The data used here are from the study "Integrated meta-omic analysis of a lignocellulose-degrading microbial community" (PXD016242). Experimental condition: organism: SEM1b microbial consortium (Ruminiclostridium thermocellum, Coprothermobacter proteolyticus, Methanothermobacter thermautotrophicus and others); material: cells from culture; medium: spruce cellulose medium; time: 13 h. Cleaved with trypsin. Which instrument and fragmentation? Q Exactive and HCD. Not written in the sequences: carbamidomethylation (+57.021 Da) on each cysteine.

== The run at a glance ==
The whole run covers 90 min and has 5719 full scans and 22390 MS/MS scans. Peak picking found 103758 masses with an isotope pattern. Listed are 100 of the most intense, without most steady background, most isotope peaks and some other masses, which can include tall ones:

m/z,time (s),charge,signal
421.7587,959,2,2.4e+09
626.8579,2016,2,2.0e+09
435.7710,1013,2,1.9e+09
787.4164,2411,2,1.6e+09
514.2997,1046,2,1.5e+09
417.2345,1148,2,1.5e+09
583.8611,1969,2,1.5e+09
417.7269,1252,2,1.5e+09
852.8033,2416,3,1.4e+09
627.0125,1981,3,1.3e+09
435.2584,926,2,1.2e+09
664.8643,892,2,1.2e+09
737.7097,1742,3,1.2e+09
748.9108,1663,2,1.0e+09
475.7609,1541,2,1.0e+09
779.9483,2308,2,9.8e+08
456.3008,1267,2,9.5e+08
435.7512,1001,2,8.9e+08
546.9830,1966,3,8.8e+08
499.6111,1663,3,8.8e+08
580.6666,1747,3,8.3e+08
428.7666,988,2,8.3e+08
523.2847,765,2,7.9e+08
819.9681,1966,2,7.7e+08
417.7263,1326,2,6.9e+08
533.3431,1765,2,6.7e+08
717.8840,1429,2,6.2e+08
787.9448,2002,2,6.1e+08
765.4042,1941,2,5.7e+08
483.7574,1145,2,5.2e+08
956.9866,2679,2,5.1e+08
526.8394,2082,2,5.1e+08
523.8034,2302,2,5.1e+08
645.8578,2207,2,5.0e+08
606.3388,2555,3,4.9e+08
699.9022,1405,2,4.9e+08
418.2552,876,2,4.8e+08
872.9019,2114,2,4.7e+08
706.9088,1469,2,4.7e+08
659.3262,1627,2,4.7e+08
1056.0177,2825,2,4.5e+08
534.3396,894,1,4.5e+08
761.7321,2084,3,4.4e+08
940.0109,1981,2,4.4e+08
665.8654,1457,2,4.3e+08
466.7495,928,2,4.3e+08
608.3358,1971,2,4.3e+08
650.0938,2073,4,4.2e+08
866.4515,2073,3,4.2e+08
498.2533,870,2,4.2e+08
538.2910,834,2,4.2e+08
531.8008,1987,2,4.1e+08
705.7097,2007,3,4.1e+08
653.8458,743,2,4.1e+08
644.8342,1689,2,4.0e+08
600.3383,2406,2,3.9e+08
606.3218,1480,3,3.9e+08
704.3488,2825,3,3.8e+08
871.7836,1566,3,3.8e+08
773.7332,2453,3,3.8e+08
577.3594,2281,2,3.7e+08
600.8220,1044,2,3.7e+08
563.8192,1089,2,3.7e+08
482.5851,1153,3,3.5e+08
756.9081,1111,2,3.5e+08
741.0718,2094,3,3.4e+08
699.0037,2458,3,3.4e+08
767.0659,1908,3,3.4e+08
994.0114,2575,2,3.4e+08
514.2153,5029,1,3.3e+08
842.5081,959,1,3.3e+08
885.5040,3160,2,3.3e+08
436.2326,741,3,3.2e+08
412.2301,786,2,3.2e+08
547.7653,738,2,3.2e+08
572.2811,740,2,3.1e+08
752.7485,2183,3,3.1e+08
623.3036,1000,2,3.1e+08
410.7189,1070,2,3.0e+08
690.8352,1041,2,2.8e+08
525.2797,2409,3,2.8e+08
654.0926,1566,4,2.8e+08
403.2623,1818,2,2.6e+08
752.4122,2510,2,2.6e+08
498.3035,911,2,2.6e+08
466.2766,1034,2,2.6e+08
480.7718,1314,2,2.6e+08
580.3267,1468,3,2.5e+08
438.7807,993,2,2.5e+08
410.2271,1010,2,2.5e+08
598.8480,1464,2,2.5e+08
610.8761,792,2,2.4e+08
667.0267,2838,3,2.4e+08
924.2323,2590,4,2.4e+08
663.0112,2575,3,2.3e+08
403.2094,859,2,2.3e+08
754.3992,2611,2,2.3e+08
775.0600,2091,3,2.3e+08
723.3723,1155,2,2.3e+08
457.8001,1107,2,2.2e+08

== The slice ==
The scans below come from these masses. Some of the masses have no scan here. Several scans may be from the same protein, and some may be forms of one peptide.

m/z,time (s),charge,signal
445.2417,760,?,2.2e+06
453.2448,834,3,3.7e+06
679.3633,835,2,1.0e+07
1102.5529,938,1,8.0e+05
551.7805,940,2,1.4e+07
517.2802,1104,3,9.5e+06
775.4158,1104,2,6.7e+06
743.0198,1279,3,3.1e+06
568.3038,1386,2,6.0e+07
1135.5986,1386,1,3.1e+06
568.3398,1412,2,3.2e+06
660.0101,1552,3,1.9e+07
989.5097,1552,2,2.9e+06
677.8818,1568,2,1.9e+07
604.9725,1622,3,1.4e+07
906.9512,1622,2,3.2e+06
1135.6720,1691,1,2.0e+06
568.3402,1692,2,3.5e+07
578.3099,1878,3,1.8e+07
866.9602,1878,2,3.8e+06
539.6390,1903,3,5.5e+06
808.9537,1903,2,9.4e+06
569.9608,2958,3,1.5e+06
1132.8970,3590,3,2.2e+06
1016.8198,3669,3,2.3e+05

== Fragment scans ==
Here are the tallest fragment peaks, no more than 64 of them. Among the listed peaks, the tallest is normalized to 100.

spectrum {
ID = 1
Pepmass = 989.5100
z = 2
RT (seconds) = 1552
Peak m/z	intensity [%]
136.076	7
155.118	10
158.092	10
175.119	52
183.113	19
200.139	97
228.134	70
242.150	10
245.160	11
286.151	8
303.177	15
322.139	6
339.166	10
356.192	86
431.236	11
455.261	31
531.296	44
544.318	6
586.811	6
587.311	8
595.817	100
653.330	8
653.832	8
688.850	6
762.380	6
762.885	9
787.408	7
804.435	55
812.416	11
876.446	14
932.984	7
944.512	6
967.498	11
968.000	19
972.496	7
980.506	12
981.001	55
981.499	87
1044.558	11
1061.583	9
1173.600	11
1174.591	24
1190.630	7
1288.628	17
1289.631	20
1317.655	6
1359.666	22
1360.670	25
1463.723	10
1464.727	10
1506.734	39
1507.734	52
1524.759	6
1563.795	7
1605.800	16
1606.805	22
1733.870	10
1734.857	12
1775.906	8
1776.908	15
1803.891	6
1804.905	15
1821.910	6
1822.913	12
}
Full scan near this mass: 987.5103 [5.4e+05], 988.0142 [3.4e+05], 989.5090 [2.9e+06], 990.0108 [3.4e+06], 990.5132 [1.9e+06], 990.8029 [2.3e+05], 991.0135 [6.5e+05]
Identified fragments: y1 175.119, y3 303.177, y4 431.236, y5 544.318, y7 804.435, y9 1061.583, y9 2+ 531.296, y10 1190.630, y10 2+ 595.817, y11 2+ 653.330, y12 2+ 688.850, y13 2+ 762.380, b2 228.134, b3 356.192, b4 455.261, b10 1174.591, b16 1803.891, y1-NH3 158.092, y3-NH3 286.151, y7-NH3 787.408, y9-NH3 1044.558, y10-NH3 1173.600, y10-H2O 2+ 586.811, y11-NH3 1288.628, y12-NH3 1359.666, y13-NH3 1506.734, y14-NH3 1605.800, y15-NH3 1733.870, b3-NH3 339.166, a2 200.139, a16 1775.906, parent-H2O 2+ 980.506, parent-NH3 2+ 981.001, internal-IQ 242.150, Y immonium 136.076, y10-H2O 2+ M+1 587.311, y11 2+ M+1 653.832, y13 2+ M+1 762.885, parent-NH3 2+ M+1 981.499, y11-NH3 M+1 1289.631, y12-NH3 M+1 1360.670, y13-NH3 M+1 1507.734, y14-NH3 M+1 1606.805, a16 M+1 1776.908
Putative peptide: NIQVFADETRPYLQGAR (0.99)

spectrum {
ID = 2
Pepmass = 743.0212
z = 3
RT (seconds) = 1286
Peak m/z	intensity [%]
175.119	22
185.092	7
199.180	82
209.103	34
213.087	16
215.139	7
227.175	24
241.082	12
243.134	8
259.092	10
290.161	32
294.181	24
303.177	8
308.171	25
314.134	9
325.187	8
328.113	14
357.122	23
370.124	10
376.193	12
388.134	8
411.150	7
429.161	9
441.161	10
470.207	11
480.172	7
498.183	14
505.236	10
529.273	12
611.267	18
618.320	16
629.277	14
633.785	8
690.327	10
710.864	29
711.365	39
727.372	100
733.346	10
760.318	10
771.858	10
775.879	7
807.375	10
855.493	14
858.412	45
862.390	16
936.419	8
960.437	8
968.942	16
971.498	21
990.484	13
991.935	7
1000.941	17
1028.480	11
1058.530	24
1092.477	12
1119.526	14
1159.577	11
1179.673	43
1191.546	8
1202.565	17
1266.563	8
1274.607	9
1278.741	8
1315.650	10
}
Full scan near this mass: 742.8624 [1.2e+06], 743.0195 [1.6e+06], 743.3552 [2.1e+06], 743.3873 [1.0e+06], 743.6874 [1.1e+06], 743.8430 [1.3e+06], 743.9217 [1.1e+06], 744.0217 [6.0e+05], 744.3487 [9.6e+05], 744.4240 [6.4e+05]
Identified fragments: y1 175.119, y3 376.193, y4 505.236, y5 618.320, y6 733.346, y7 862.390, y8 990.484, y9 1119.526, y10 1266.563, y10 2+ 633.785, y11 2+ 690.327, y12 2+ 771.858, y13 2+ 807.375, y15 2+ 936.419, y16 2+ 1000.941, b2 227.175, y10-CH4SO 1202.565, y11-CH4SO 1315.650, y16-CH4SO 2+ 968.942, y16-H2O 2+ 991.935, a2 199.180, internal-EEE-H2O 370.124, internal-EEE 388.134
Putative peptide: LIEEEAYLM[+15.9949]EKEDIESNR (0.99)

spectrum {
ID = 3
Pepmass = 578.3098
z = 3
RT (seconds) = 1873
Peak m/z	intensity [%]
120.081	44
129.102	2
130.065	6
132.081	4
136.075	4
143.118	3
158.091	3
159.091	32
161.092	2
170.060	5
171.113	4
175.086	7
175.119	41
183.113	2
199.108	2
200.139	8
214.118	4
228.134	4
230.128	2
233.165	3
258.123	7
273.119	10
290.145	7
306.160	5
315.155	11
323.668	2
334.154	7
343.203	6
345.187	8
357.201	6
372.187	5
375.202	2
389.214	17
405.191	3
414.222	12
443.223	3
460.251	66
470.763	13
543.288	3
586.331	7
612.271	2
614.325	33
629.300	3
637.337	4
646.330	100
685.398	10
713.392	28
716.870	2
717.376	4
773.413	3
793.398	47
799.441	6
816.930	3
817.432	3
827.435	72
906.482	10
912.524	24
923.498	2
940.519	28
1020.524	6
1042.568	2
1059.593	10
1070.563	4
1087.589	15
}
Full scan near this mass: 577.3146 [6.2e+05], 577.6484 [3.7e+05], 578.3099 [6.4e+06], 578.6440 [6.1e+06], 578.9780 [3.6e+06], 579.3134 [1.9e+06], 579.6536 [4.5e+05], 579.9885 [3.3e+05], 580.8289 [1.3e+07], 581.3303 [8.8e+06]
Identified fragments: y1 175.119, y2 290.145, y3 389.214, y4 460.251, y5 646.330, y5 2+ 323.668, y6 793.398, y7 906.482, y8 1020.524, b3 345.187, b5 543.288, b6 614.325, b7 713.392, b7 2+ 357.201, b8 827.435, b8 2+ 414.222, b9 940.519, b9 2+ 470.763, b10 1087.589, b11 2+ 637.337, y1-NH3 158.091, y2-NH3 273.119, y3-NH3 372.187, y4-NH3 443.223, y5-NH3 629.300, y5-NH3 2+ 315.155, b9-NH3 923.498, b10-NH3 1070.563, a2 161.092, a6 586.331, a7 685.398, a8 799.441, a9 912.524, a10 1059.593, internal-AV-CO 143.118, internal-AV 171.113, internal-PT 199.108, internal-NL-CO 200.139, internal-VN 214.118, internal-NL 228.134, internal-WA-CO 230.128, internal-WA 258.123, internal-FW-CO 306.160, internal-FW 334.154, internal-NLF 375.202, internal-FWA 405.191, F immonium 120.081, W immonium 159.091
Putative peptide: STRPTAVNLFWAVDR (0.99)

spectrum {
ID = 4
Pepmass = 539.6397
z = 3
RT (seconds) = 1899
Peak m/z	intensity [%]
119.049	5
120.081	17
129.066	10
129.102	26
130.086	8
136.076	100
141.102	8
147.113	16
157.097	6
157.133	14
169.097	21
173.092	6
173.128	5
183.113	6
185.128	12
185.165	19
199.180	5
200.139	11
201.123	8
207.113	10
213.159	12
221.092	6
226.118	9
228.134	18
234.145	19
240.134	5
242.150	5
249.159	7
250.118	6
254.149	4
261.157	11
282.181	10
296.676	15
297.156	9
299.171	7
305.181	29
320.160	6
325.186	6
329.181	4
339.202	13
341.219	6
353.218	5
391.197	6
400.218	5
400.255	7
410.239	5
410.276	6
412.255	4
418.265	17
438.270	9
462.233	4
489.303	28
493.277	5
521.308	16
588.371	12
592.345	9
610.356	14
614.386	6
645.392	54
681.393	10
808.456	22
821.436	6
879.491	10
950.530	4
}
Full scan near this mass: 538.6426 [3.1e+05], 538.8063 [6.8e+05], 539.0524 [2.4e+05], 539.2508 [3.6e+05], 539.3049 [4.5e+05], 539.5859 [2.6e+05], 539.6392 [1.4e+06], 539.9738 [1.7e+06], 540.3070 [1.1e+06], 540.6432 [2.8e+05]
Identified fragments: y1 147.113, y2 234.145, y3 305.181, y4 418.265, y5 489.303, y6 588.371, y7 645.392, y8 808.456, y9 879.491, y10 950.530, b2 129.066, b3 226.118, b4 297.156, b5 410.239, y1-H2O 129.102, y1-NH3 130.086, y4-H2O 400.255, y4-NH3 2+ 201.123, internal-AP-CO 141.102, internal-GV 157.097, internal-AI-CO 157.133, internal-AP 169.097, internal-TA 173.092, internal-AI 185.128, internal-YG 221.092, internal-GVA 228.134, internal-APA 240.134, internal-AIG 242.150, internal-PAI 282.181, internal-YGV 320.160, internal-GVTA 329.181, internal-PAIG 339.202, internal-AIGV 341.219, internal-APAI 353.218, internal-AYGV 391.197, internal-PAIGV 438.270, Y immonium 136.076
Putative peptide: GAPAIGVTAAYGVAIASK (0.99)

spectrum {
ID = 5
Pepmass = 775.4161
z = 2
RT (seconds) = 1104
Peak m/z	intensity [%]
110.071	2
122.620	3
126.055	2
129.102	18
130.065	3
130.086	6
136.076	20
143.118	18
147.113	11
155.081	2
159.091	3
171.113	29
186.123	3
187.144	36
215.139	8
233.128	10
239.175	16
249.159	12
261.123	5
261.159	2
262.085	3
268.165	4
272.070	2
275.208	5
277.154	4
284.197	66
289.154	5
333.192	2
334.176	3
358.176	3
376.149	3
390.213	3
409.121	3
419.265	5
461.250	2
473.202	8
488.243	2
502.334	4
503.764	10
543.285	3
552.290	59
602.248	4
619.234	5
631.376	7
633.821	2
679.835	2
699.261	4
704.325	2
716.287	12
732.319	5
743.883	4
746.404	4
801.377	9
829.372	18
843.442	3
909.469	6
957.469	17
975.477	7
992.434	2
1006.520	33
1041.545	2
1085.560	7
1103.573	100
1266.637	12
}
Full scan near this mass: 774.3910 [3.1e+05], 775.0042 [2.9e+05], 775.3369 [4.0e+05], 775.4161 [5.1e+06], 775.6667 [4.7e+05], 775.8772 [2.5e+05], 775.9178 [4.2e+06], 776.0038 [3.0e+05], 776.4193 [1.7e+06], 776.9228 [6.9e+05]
Identified fragments: y1 147.113, y2 275.208, y4 502.334, y5 631.376, y6 746.404, y7 909.469, y8 1006.520, y8 2+ 503.764, y9 1103.573, y9 2+ 552.290, y10 1266.637, y10 2+ 633.821, b2 171.113, b3 284.197, y1-H2O 129.102, y1-NH3 130.086, y9-H2O 1085.560, y9-H2O 2+ 543.285, a2 143.118, internal-YP-CO 233.128, internal-IY-CO 249.159, internal-YP 261.123, internal-IY 277.154, internal-YPP 358.176, internal-PYD 376.149, internal-PPYD 473.202, internal-PPYDE 602.248, internal-PYDEN 619.234, internal-PPYDEN 716.287, internal-PYDENI 732.319, Y immonium 136.076
Putative peptide: GIIYPPYDENIKK (0.99)

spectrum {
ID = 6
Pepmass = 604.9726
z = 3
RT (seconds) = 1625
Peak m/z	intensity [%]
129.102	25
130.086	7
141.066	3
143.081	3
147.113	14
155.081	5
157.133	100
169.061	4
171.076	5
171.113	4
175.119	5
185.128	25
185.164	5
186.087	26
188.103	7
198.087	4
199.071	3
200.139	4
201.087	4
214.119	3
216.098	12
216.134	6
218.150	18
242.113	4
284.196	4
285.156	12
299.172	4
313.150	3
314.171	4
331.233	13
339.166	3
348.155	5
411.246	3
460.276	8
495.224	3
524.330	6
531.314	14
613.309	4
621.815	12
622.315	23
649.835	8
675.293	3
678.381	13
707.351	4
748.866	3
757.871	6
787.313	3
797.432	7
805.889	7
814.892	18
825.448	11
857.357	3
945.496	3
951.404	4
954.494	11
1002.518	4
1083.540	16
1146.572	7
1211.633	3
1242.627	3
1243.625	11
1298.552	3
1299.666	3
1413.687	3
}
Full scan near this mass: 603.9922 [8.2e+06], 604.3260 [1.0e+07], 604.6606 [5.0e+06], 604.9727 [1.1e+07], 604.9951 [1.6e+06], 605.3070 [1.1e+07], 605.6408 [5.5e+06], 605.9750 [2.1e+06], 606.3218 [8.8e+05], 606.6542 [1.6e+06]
Identified fragments: y1 147.113, y2 218.150, y3 331.233, y4 460.276, y5 531.314, y6 678.381, y7 825.448, y8 954.494, y9 1083.540, y10 1211.633, y11 2+ 649.835, y12 1413.687, y12 2+ 707.351, y13 2+ 757.871, y14 2+ 814.892, b2 185.128, b3 299.172, y1-H2O 129.102, y1-NH3 130.086, y2-H2O 200.139, y13-H2O 2+ 748.866, y14-H2O 2+ 805.889, a2 157.133, internal-NT-CO 188.103, internal-NT-H2O 198.087, internal-AE 201.087, internal-NT 216.098, internal-SK 216.134, internal-AEL 314.171, internal-FAE 348.155, internal-EFFA 495.224
Putative peptide: AINTDSKEEFFAELAK (0.99)
Probable second peptide in the scan: ANVALVPGSGFGTDIHVR, charge 3, m/z 603.99; its peaks: y1 175.119, b2 186.087, b3 285.156, y3 411.246, y4 524.330, y12 1242.627

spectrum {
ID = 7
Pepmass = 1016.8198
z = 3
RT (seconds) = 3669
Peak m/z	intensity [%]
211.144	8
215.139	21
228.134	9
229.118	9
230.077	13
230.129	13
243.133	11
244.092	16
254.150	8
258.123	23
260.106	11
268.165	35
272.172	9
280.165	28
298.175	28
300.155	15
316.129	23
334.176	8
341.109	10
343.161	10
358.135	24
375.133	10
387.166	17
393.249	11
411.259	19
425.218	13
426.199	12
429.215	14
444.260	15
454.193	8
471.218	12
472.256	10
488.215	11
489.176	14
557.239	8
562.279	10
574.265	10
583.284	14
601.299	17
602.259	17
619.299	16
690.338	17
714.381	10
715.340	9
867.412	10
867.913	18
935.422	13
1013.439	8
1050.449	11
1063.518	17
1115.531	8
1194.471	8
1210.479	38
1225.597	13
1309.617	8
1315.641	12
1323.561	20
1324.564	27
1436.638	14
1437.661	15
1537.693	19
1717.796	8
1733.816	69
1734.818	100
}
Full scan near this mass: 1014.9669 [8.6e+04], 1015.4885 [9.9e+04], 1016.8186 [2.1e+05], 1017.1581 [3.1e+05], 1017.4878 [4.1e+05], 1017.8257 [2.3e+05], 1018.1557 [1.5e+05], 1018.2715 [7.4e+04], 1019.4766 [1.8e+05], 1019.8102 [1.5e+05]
Identified fragments: y3 425.218, y4 562.279, y5 619.299, y6 690.338, y8 935.422, y9 1050.449, y10 1210.479, y11 1323.561, y12 1436.638, y13 1537.693, y15 1733.816, y15 2+ 867.412, b2 215.139, b4 472.256, b5 601.299, b6 714.381, b11 1315.641, b3-H2O 268.165, b5-H2O 583.284, a4 444.260, internal-MAG 260.106, internal-PVT-H2O 280.165, internal-PVT 298.175, internal-DNI 343.161, internal-QDN 358.135, internal-MQD 375.133, internal-AWE 387.166, internal-IPVT 411.259, internal-WEL 429.215, internal-QDNI 471.218, internal-TAWE 488.215, internal-MQDN 489.176, y15 2+ M+1 867.913, y11 M+1 1324.564, y15 M+1 1734.818
Putative peptide: LTAWELMQDNIPVTLICDNMAGHFMK (0.99)

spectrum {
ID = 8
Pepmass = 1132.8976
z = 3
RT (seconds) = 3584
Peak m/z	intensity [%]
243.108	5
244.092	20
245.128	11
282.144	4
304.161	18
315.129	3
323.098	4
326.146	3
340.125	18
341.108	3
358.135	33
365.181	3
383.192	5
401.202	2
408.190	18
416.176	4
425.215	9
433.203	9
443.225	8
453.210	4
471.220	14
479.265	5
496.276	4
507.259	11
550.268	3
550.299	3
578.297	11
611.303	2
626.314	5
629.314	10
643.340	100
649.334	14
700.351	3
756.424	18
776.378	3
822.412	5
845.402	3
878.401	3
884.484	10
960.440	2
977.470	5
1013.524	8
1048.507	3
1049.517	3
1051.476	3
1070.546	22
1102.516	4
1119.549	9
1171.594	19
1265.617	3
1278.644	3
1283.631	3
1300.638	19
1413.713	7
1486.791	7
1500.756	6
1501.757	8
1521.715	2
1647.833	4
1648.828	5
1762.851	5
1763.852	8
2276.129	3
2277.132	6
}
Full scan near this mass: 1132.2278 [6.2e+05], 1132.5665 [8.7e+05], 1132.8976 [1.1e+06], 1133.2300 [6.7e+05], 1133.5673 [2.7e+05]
Identified fragments: y2 304.161, y3 433.203, y5 643.340, y6 756.424, y7 884.484, y8 1013.524, y9 1070.546, y10 1171.594, y11 1300.638, y12 1413.713, y13 1500.756, y14 1647.833, y15 1762.851, y20 2276.129, b2 244.092, b3 358.135, b4 471.220, b7 878.401, b8 977.470, b9 1048.507, b10 1119.549, y3-NH3 416.176, y5-NH3 626.314, b3-H2O 340.125, b3-NH3 341.108, b4-H2O 453.210, b8-NH3 960.440, b10-NH3 1102.516, a4 443.225, internal-PF 245.128, internal-GEQ 315.129, internal-PTTT 401.202, internal-PFY 408.190, internal-PFYV 507.259, internal-PFYVA 578.297, internal-PTTTID 629.314, internal-PFYVAA 649.334, b9 M+1 1049.517, y13 M+1 1501.757, y14 M+1 1648.828, y15 M+1 1763.852, y20 M+1 2277.132
Putative peptide: ENNIPFYVAAPTTTIDFSIETGEQIPIEER via the M+2 peak (0.99)

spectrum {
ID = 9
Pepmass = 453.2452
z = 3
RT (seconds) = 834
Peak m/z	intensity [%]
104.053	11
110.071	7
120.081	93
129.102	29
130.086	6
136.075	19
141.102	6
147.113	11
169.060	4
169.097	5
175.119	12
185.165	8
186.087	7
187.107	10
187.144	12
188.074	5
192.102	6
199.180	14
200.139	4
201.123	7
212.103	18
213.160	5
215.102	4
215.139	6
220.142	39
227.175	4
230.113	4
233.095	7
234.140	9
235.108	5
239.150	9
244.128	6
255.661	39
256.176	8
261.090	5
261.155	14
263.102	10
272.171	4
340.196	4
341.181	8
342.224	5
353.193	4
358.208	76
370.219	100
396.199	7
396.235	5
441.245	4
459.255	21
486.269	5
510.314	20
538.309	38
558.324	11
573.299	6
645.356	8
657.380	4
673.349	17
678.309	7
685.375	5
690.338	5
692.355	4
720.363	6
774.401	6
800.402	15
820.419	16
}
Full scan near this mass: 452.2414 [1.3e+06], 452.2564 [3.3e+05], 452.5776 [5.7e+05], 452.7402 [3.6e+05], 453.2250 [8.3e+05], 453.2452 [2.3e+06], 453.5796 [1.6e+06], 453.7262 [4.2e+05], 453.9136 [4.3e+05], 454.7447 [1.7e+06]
Identified fragments: y1 147.113, y2 261.155, y3 358.208, y4 459.255, y5 558.324, y6 673.349, y7 820.419, b2 256.176, b3 370.219, b4 2+ 234.140, b5 538.309, b6 685.375, b7 800.402, y1-H2O 129.102, y1-NH3 130.086, y2-NH3 244.128, y3-H2O 340.196, y3-NH3 341.181, y4-H2O 441.245, b2-NH3 239.150, b2-NH3 2+ 120.081, b3-NH3 353.193, a3 342.224, a5 510.314, a6 657.380, internal-PA-CO 141.102, internal-PA 169.097, internal-DV-CO 187.107, internal-VT 201.123, internal-NP 212.103, internal-DV 215.102, internal-FD-CO 235.108, internal-FD 263.102
Putative peptide: VRNPAFDVTPNK (0.99)

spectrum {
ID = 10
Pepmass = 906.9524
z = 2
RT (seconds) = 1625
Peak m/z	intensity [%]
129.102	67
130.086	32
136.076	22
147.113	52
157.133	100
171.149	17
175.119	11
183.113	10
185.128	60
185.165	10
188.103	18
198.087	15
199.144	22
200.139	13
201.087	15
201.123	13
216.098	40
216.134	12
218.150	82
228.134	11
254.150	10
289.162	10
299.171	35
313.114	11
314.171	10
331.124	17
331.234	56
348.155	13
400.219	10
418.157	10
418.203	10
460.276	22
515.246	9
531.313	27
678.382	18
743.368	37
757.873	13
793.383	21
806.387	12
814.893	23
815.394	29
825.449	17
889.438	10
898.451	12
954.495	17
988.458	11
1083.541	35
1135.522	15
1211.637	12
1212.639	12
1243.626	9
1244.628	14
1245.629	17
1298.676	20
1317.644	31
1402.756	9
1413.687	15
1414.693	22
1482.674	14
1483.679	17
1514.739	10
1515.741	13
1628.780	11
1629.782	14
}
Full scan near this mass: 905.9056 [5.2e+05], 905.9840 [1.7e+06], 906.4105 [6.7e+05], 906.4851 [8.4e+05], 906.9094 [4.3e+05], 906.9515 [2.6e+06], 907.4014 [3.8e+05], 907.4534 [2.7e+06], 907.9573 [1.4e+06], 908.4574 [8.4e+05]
Same neutral mass as scan 6, in a different charge state and at about the same time. The peaks in common include scan 6's y6, y7, y8, y9, y10, y12, y13 2+ and y14 2+.
Identified fragments: y1 147.113, y2 218.150, y3 331.234, y4 460.276, y5 531.313, y6 678.382, y7 825.449, y8 954.495, y9 1083.541, y10 1211.637, y12 1413.687, y13 1514.739, y13 2+ 757.873, y14 1628.780, y14 2+ 814.893, b2 185.128, b3 299.171, b4 400.219, b5 515.246, b9 988.458, b10 1135.522, b13 1482.674, y1-H2O 129.102, y1-NH3 130.086, y2-H2O 200.139, y2-NH3 201.123, y14-NH3 2+ 806.387, a2 157.133, internal-NT-CO 188.103, internal-NT-H2O 198.087, internal-AE 201.087, internal-NT 216.098, internal-SK 216.134, internal-IN 228.134, internal-NTD-H2O 313.114, internal-AEL 314.171, internal-NTD 331.124, internal-FAE 348.155, internal-NTDS 418.157, y14 2+ M+1 815.394, y10 M+1 1212.639, y12 M+1 1414.693, b13 M+1 1483.679, y13 M+1 1515.741, y14 M+1 1629.782
Putative peptide: AINTDSKEEFFAELAK (0.99)

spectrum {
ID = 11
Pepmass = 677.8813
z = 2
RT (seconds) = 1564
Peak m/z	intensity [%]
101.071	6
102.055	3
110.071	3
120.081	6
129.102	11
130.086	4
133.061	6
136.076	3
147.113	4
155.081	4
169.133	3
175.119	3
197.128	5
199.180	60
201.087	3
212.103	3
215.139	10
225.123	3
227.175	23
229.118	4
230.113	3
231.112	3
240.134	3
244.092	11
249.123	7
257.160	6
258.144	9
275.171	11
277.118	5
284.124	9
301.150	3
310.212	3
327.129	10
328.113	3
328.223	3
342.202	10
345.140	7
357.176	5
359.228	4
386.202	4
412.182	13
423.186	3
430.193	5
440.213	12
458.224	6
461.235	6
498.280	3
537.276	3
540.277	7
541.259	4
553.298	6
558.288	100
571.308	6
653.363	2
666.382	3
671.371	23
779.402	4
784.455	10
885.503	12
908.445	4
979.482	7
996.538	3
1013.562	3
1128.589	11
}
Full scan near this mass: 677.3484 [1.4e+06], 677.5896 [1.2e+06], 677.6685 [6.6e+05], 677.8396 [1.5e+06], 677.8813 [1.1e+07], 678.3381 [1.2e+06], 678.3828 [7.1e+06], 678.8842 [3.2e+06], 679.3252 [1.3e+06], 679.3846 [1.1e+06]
Identified fragments: y1 147.113, y2 275.171, y4 461.235, y5 558.288, y6 671.371, y7 784.455, y8 885.503, y9 1013.562, y10 1128.589, b2 227.175, b3 342.202, b5 571.308, y1-H2O 129.102, y1-NH3 130.086, y2-H2O 257.160, y2-NH3 258.144, y3-H2O 386.202, y5-H2O 540.277, y5-NH3 541.259, y6-H2O 653.363, y9-NH3 996.538, y9-H2O 2+ 498.280, b5-H2O 553.298, b6-H2O 666.382, a2 199.180, internal-PG 155.081, internal-TL-H2O 197.128, internal-QT-H2O 212.103, internal-TL 215.139, internal-LD 229.118, internal-QT 230.113, internal-DQ 244.092, internal-PGE 284.124, internal-TLL-H2O 310.212, internal-DQT-H2O 327.129, internal-TLL 328.223, internal-DQT 345.140, internal-LDQ 357.176, internal-PGEQ 412.182, internal-LDQT 458.224, Q immonium 101.071, E immonium 102.055
Putative peptide: LLDQTLLPGEQK (0.99)
Probable second peptide in the scan: EFVAELEYQAR, charge 2, m/z 677.84; its peaks: y1 175.119, b2 277.118, y4 537.276, y6 779.402, y7 908.445, y8 979.482

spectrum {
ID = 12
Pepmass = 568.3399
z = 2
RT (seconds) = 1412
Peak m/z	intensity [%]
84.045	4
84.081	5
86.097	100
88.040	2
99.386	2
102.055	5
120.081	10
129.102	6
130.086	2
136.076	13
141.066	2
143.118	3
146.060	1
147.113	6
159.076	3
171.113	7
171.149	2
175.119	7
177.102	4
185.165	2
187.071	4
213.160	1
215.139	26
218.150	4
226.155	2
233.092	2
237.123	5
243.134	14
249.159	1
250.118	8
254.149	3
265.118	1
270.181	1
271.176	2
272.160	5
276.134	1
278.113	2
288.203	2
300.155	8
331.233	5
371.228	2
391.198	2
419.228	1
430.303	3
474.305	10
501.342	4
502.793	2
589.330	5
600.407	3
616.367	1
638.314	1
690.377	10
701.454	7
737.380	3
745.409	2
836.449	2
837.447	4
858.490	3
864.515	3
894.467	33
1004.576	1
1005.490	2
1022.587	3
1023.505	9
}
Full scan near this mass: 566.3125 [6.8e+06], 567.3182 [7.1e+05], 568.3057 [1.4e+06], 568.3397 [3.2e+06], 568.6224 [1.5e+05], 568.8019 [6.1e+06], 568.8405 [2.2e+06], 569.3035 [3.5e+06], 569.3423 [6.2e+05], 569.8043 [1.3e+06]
Identified fragments: y1 147.113, y2 218.150, y3 331.233, y4 430.303, y5 501.342, y7 701.454, y8 864.515, y10 1022.587, b2 171.113, b3 272.160, y1-H2O 129.102, y1-NH3 130.086, y10-H2O 1004.576, y10-H2O 2+ 502.793, b3-H2O 254.149, a2 143.118, internal-GT-H2O 141.066, internal-GT 159.076, internal-VL-CO 185.165, internal-VL 213.160, internal-TY-CO 237.123, internal-TY 265.118, internal-SLAV 371.228, K-NH3 immonium 84.081, L/I immonium 86.097, Y immonium 136.076
Putative peptide: IGTYSLAVLAK (0.99)
Probable second peptide in the scan: IEGFTDSVIR, charge 2, m/z 568.80; its peaks: y1 175.119, b2 243.134, y2 288.203, b3 300.155, y4 474.305, y5 589.330, y6 690.377, y7 837.447, y8 894.467, y9 1023.505

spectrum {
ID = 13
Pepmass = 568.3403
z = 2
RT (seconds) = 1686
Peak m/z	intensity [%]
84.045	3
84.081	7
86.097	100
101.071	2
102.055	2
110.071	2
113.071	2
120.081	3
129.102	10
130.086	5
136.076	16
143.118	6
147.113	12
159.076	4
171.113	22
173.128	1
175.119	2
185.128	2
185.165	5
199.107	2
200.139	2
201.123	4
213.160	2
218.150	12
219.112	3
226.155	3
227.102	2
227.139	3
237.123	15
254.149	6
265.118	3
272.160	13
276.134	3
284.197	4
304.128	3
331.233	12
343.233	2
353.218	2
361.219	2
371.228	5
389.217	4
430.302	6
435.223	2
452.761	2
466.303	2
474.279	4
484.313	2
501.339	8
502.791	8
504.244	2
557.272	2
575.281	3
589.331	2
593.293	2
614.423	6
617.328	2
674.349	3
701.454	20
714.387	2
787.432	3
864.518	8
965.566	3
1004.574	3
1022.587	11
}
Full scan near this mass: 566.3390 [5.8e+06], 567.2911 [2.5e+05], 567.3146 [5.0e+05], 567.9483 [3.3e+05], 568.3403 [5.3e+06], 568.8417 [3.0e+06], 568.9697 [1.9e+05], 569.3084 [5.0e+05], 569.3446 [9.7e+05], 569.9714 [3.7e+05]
Same precursor as scan 12, but 5 min later. The peaks in common include scan 12's y1, y2, y3, y4, y5, y7, y8 and y10.
Identified fragments: y1 147.113, y2 218.150, y3 331.233, y4 430.302, y5 501.339, y6 614.423, y7 701.454, y8 864.518, y9 965.566, y10 1022.587, b2 171.113, b3 272.160, b4 435.223, y1-H2O 129.102, y1-NH3 130.086, y2-H2O 200.139, y2-NH3 201.123, y5-NH3 484.313, y9-H2O 2+ 474.279, y10-H2O 1004.574, y10-H2O 2+ 502.791, b3-H2O 254.149, b5-H2O 504.244, b6-H2O 617.328, b8-H2O 787.432, a2 143.118, internal-GT 159.076, internal-LA 185.128, internal-VL-CO 185.165, internal-VL 213.160, internal-TY-CO 237.123, internal-TY 265.118, internal-LAV 284.197, internal-SLAV 371.228, K-NH3 immonium 84.081, L/I immonium 86.097, Y immonium 136.076
Putative peptide: IGTYSLAVLAK (0.99)

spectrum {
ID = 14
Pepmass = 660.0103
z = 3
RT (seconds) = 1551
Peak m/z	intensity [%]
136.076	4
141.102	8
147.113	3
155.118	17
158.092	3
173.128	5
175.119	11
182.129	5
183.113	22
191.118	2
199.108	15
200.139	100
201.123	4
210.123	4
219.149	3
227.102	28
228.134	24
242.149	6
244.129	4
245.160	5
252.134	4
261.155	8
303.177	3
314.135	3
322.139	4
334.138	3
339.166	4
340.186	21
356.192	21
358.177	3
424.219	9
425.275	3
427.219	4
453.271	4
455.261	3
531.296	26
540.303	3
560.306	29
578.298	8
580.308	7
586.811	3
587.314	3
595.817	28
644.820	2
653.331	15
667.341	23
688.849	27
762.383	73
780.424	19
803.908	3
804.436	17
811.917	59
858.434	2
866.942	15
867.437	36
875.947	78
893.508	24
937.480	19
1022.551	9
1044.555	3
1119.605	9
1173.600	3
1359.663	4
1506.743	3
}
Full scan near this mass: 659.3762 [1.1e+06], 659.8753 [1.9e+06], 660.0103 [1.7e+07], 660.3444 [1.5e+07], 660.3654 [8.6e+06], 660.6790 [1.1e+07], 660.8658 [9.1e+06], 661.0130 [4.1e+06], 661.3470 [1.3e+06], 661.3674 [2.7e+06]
The same neutral mass as scan 1, at another charge and at about the same time. The peaks in common include that scan's y1, y3, y7, y9 2+, y10 2+, y11 2+, y12 2+ and y13 2+.
Identified fragments: y1 175.119, y3 303.177, y7 804.436, y9 2+ 531.296, y10 2+ 595.817, y11 2+ 653.331, y12 2+ 688.849, y13 2+ 762.383, y14 2+ 811.917, y15 2+ 875.947, b2 228.134, b3 356.192, b4 455.261, b15 2+ 866.942, y1-NH3 158.092, y9-NH3 1044.555, y10-NH3 1173.600, y10-H2O 2+ 586.811, y11-NH3 2+ 644.820, y12-NH3 1359.663, y13-NH3 1506.743, y15-NH3 2+ 867.437, b2-H2O 210.123, b3-NH3 339.166, a2 200.139, internal-IQ 242.149, internal-FAD 334.138, Y immonium 136.076, y10-H2O 2+ M+1 587.314
Putative peptide: NIQVFADETRPYLQGAR (0.99)
Probable second peptide in the scan: LSPELISGVYNK, charge 2, m/z 660.36; its peaks: y1 147.113, b2 201.123, y2 261.155, y3 424.219, b4 427.219, b5 540.303, y5 580.308, y6 667.341, y7 780.424, y8 893.508, y9 1022.551, y10 1119.605

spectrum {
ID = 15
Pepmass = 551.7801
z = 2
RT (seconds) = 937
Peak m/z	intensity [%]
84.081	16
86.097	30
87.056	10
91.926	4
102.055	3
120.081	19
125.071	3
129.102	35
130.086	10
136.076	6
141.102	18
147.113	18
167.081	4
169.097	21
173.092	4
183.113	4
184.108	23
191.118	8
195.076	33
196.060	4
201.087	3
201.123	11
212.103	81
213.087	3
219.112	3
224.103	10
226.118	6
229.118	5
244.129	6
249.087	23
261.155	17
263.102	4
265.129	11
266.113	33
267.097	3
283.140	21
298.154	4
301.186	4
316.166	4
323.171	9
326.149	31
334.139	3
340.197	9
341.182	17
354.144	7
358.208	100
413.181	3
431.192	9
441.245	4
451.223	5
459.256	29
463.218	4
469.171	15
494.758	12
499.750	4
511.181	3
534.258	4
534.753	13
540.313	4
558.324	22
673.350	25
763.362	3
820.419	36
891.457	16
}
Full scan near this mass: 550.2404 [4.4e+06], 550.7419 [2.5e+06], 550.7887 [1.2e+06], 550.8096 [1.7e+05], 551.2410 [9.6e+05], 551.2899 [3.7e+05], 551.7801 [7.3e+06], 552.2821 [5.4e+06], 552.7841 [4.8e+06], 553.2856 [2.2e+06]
Relative to scan 9, the neutral mass is about 255.17 Da lighter. The peaks in common include scan 9's y1, y2, y3, y4, y5, y6 and y7. Moved by the same mass: scan 9's b5 to 283.140 (b3 here).
Identified fragments: y1 147.113, y2 261.155, y3 358.208, y4 459.256, y5 558.324, y6 673.350, y7 820.419, y8 891.457, y9 2+ 494.758, b2 212.103, b3 283.140, y1-H2O 129.102, y1-NH3 130.086, y2-NH3 244.129, y3-H2O 340.197, y3-NH3 341.182, y4-H2O 441.245, y5-H2O 540.313, b2-NH3 195.076, b3-H2O 265.129, b3-NH3 266.113, b4-NH3 413.181, a1 87.056, a2 184.108, internal-PA-CO 141.102, internal-PA 169.097, internal-VT-H2O 183.113, internal-AF-CO 191.118, internal-VT 201.123, internal-AF 219.112, internal-FD 263.102, internal-PAF 316.166, internal-AFD 334.139, internal-PAFD 431.192, internal-FDVT 463.218, K-NH3 immonium 84.081, F immonium 120.081
Putative peptide: NPAFDVTPNK (0.99)

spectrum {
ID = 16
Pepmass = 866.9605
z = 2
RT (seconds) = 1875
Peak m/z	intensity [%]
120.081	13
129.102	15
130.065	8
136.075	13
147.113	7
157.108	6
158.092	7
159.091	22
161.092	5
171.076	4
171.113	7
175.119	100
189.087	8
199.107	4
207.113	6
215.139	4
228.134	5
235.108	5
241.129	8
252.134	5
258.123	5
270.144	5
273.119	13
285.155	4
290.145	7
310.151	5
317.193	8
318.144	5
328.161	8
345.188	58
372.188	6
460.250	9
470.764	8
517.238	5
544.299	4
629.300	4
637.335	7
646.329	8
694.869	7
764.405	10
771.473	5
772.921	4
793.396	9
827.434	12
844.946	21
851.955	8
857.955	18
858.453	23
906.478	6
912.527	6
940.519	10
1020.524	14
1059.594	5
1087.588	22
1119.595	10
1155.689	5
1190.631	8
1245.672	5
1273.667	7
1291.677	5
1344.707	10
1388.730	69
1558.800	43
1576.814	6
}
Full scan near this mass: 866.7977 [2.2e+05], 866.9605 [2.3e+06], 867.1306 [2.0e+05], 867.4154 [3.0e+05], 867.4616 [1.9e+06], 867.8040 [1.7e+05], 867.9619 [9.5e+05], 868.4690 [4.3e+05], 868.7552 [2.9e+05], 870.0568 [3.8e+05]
The same neutral mass as scan 3, at another charge and at about the same time. Shared peaks include scan 3's b11 2+, y1, y2, y4, y5, y6, y7 and y8.
Identified fragments: y1 175.119, y2 290.145, y4 460.250, y5 646.329, y6 793.396, y7 906.478, y8 1020.524, y9 1119.595, y10 1190.631, y11 1291.677, y12 1388.730, y12 2+ 694.869, y13 2+ 772.921, b2 189.087, b3 345.188, b8 827.434, b9 940.519, b9 2+ 470.764, b10 1087.588, b10 2+ 544.299, b11 1273.667, b11 2+ 637.335, b12 1344.707, b14 1558.800, y1-H2O 157.108, y1-NH3 158.092, y2-NH3 273.119, y3-NH3 372.188, y5-NH3 629.300, y13-NH3 2+ 764.405, b2-H2O 171.076, b3-NH3 328.161, a2 161.092, a3 317.193, a9 912.527, a10 1059.594, a11 1245.672, parent-H2O 2+ 857.955, parent-NH3 2+ 858.453, internal-AV 171.113, internal-PT 199.107, internal-NL 228.134, internal-PTA-H2O 252.134, internal-WA 258.123, internal-PTA 270.144, internal-AVN 285.155, F immonium 120.081, W immonium 159.091
Putative peptide: STRPTAVNLFWAVDR (0.99)

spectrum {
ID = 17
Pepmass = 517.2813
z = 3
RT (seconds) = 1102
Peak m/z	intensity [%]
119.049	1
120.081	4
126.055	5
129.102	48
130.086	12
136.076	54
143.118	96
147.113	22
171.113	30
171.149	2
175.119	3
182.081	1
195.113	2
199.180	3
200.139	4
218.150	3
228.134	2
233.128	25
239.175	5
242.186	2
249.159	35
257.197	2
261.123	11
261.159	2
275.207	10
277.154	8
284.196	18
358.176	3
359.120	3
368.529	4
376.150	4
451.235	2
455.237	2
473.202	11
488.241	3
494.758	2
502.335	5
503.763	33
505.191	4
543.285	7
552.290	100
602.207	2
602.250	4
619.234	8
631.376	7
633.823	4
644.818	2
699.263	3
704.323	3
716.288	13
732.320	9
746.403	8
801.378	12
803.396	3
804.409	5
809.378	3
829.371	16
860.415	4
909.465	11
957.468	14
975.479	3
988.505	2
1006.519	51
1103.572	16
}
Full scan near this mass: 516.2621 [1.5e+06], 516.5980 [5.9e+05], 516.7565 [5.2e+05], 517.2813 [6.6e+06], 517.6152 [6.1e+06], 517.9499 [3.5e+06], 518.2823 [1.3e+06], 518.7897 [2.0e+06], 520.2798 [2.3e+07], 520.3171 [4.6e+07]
The same neutral mass as scan 5, in a different charge state and at about the same time. Recurring here: that scan's y5, y6, y7, y8, y8 2+, y9, y9 2+ and y10 2+.
Identified fragments: y1 147.113, y2 275.207, y4 502.335, y5 631.376, y6 746.403, y7 909.465, y7 2+ 455.237, y8 1006.519, y8 2+ 503.763, y9 1103.572, y9 2+ 552.290, y10 2+ 633.823, b2 171.113, b3 284.196, y1-H2O 129.102, y1-NH3 130.086, y2-H2O 257.197, y8-H2O 988.505, y8-H2O 2+ 494.758, y9-H2O 2+ 543.285, a2 143.118, internal-PP 195.113, internal-NI-CO 200.139, internal-NI 228.134, internal-YP-CO 233.128, internal-IK 242.186, internal-IY-CO 249.159, internal-YP 261.123, internal-IY 277.154, internal-YPP 358.176, internal-DEN 359.120, internal-PYD 376.150, internal-PPYD 473.202, internal-PYDE 505.191, internal-PYDEN 619.234, internal-PPYDEN 716.288, internal-PYDENI 732.320, Y immonium 136.076
Putative peptide: GIIYPPYDENIKK (0.99)

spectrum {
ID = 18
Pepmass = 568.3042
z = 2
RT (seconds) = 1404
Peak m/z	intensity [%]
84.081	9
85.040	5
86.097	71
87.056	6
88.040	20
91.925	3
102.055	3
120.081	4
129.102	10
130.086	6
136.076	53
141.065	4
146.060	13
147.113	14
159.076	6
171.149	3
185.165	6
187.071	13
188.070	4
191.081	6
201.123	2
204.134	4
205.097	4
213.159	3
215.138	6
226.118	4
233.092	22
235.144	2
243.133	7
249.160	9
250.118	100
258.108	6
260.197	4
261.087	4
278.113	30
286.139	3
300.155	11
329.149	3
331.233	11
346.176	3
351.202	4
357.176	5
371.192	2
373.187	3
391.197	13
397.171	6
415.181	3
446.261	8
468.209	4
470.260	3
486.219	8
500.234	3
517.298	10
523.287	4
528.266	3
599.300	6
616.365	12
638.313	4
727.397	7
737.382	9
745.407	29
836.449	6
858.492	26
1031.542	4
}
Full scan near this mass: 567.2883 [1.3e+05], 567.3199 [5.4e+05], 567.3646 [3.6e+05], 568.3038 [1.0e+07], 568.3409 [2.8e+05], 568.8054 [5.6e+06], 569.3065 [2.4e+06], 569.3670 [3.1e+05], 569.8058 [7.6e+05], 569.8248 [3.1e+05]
Identified fragments: y1 147.113, y2 260.197, y3 331.233, y4 446.261, y5 517.298, y6 616.365, y7 745.407, y8 858.492, b2 278.113, b3 391.197, y1-H2O 129.102, y1-NH3 130.086, y7-H2O 727.397, b2-NH3 261.087, b3-H2O 373.187, a1 87.056, a2 250.118, internal-AD-CO 159.076, internal-AD 187.071, internal-IE-CO 215.138, internal-IE 243.133, internal-ADA 258.108, internal-VAD 286.139, internal-EVA 300.155, internal-VADA 357.176, internal-ADAI 371.192, internal-EVAD 415.181, K-NH3 immonium 84.081, L/I immonium 86.097, D immonium 88.040, E immonium 102.055, Y immonium 136.076
Putative peptide: NYIEVADAIK (0.99)

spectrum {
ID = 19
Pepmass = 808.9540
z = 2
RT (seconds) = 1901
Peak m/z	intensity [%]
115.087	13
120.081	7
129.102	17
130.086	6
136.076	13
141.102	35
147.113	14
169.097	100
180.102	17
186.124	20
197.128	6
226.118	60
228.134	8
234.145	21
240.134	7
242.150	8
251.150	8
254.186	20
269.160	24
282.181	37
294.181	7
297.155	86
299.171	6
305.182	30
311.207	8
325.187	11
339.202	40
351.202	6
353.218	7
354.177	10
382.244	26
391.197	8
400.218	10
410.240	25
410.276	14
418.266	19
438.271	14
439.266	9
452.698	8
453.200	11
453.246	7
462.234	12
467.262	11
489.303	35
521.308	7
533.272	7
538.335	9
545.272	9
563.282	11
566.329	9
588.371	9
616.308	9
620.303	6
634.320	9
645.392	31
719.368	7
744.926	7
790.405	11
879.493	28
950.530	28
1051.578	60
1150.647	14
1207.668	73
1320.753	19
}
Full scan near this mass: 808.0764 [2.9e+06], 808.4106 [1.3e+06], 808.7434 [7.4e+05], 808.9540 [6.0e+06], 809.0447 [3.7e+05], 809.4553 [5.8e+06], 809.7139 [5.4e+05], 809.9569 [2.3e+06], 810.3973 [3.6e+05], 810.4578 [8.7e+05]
Same neutral mass as scan 4, in a different charge state and at about the same time. The peaks in common include scan 4's y2, y3, y4, y5, y6, y7, y9 and y10.
Identified fragments: y1 147.113, y2 234.145, y3 305.182, y4 418.266, y5 489.303, y6 588.371, y7 645.392, y9 879.493, y10 950.530, y11 1051.578, y12 1150.647, y13 1207.668, y14 1320.753, y16 2+ 744.926, b3 226.118, b4 297.155, b5 410.240, b6 467.262, b7 566.329, y1-H2O 129.102, y1-NH3 130.086, a4 269.160, a5 382.244, a6 439.266, a7 538.335, internal-AP-CO 141.102, internal-AP 169.097, internal-GVA 228.134, internal-APA 240.134, internal-AIG 242.150, internal-PAI 282.181, internal-PAIG 339.202, internal-APAI 353.218, internal-AYGV 391.197, internal-PAIGV 438.271, Y immonium 136.076
Putative peptide: GAPAIGVTAAYGVAIASK (0.99)

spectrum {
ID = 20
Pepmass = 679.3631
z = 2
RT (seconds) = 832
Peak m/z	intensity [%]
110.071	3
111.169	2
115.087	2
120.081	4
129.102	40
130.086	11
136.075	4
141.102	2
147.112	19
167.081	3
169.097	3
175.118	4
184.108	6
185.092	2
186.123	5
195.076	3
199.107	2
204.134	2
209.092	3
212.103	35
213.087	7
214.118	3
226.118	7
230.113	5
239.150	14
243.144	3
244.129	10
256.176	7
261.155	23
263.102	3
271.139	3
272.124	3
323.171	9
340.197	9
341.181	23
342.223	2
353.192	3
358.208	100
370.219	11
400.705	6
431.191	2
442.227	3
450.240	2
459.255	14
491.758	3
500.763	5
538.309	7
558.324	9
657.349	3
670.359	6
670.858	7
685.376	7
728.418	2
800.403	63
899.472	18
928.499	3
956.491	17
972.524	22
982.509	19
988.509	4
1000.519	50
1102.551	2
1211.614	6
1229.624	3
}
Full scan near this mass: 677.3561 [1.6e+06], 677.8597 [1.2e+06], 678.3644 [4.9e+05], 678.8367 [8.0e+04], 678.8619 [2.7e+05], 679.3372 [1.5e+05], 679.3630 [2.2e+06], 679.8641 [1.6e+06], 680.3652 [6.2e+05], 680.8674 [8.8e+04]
The same neutral mass as scan 9, in a different charge state and at about the same time. The peaks in common include scan 9's b5, b6, b7, y1, y2, y3, y4 and y5.
Identified fragments: y1 147.112, y2 261.155, y3 358.208, y4 459.255, y5 558.324, y9 988.509, y10 1102.551, b2 256.176, b3 370.219, b5 538.309, b6 685.376, b7 800.403, b7 2+ 400.705, b8 899.472, b8 2+ 450.240, b9 1000.519, b9 2+ 500.763, b11 1211.614, y1-H2O 129.102, y1-NH3 130.086, y2-H2O 243.144, y2-NH3 244.129, y3-H2O 340.197, y3-NH3 341.181, y4-NH3 442.227, b2-NH3 239.150, b3-NH3 353.192, b9-H2O 982.509, b9-H2O 2+ 491.758, a3 342.223, a9 972.524, parent-H2O 2+ 670.359, internal-PA-CO 141.102, internal-PA 169.097, internal-NP-CO 184.108, internal-TP 199.107, internal-NP 212.103, internal-FD 263.102, internal-PAFD 431.191, F immonium 120.081, parent-H2O 2+ M+1 670.858
Putative peptide: VRNPAFDVTPNK (0.99)

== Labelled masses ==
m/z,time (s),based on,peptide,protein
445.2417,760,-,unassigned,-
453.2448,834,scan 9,VRNPAFDVTPNK,mtnA
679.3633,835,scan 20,VRNPAFDVTPNK,mtnA
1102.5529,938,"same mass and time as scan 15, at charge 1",NPAFDVTPNK,mtnA
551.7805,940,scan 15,NPAFDVTPNK,mtnA
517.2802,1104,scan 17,GIIYPPYDENIKK,mtnA
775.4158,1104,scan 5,GIIYPPYDENIKK,mtnA
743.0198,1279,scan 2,LIEEEAYLM[+15.9949]EKEDIESNR,mtnA
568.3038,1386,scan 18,NYIEVADAIK,mtnA
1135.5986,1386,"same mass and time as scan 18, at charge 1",NYIEVADAIK,mtnA
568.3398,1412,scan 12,IGTYSLAVLAK,mtnA
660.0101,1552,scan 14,NIQVFADETRPYLQGAR,mtnA
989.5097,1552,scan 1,NIQVFADETRPYLQGAR,mtnA
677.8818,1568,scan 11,LLDQTLLPGEQK,mtnA
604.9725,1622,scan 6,AINTDSKEEFFAELAK,mtnA
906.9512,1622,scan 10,AINTDSKEEFFAELAK,mtnA
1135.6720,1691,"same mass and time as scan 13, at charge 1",IGTYSLAVLAK,mtnA
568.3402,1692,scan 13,IGTYSLAVLAK,mtnA
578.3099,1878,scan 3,STRPTAVNLFWAVDR,mtnA
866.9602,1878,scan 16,STRPTAVNLFWAVDR,mtnA
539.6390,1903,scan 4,GAPAIGVTAAYGVAIASK,mtnA
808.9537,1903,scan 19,GAPAIGVTAAYGVAIASK,mtnA
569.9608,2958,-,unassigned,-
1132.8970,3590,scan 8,ENNIPFYVAAPTTTIDFSIETGEQIPIEER via the M+2 peak,mtnA
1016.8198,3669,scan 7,LTAWELMQDNIPVTLICDNMAGHFMK,mtnA

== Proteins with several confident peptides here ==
- Scans 1, 2, 3, 4, 5, 6, 7, 8, 9, 10, 11, 12, 13, 14, 15, 16, 17, 18, 19 and 20: 13 peptides of Methylthioribose-1-phosphate isomerase (mtnA, A3DD27, Acetivibrio thermocellus). These scans cover residues 13-24, 30-39, 45-78, 85-99, 118-135, 181-223, 247-287, 307-318 and 328-340 of its 342 residues.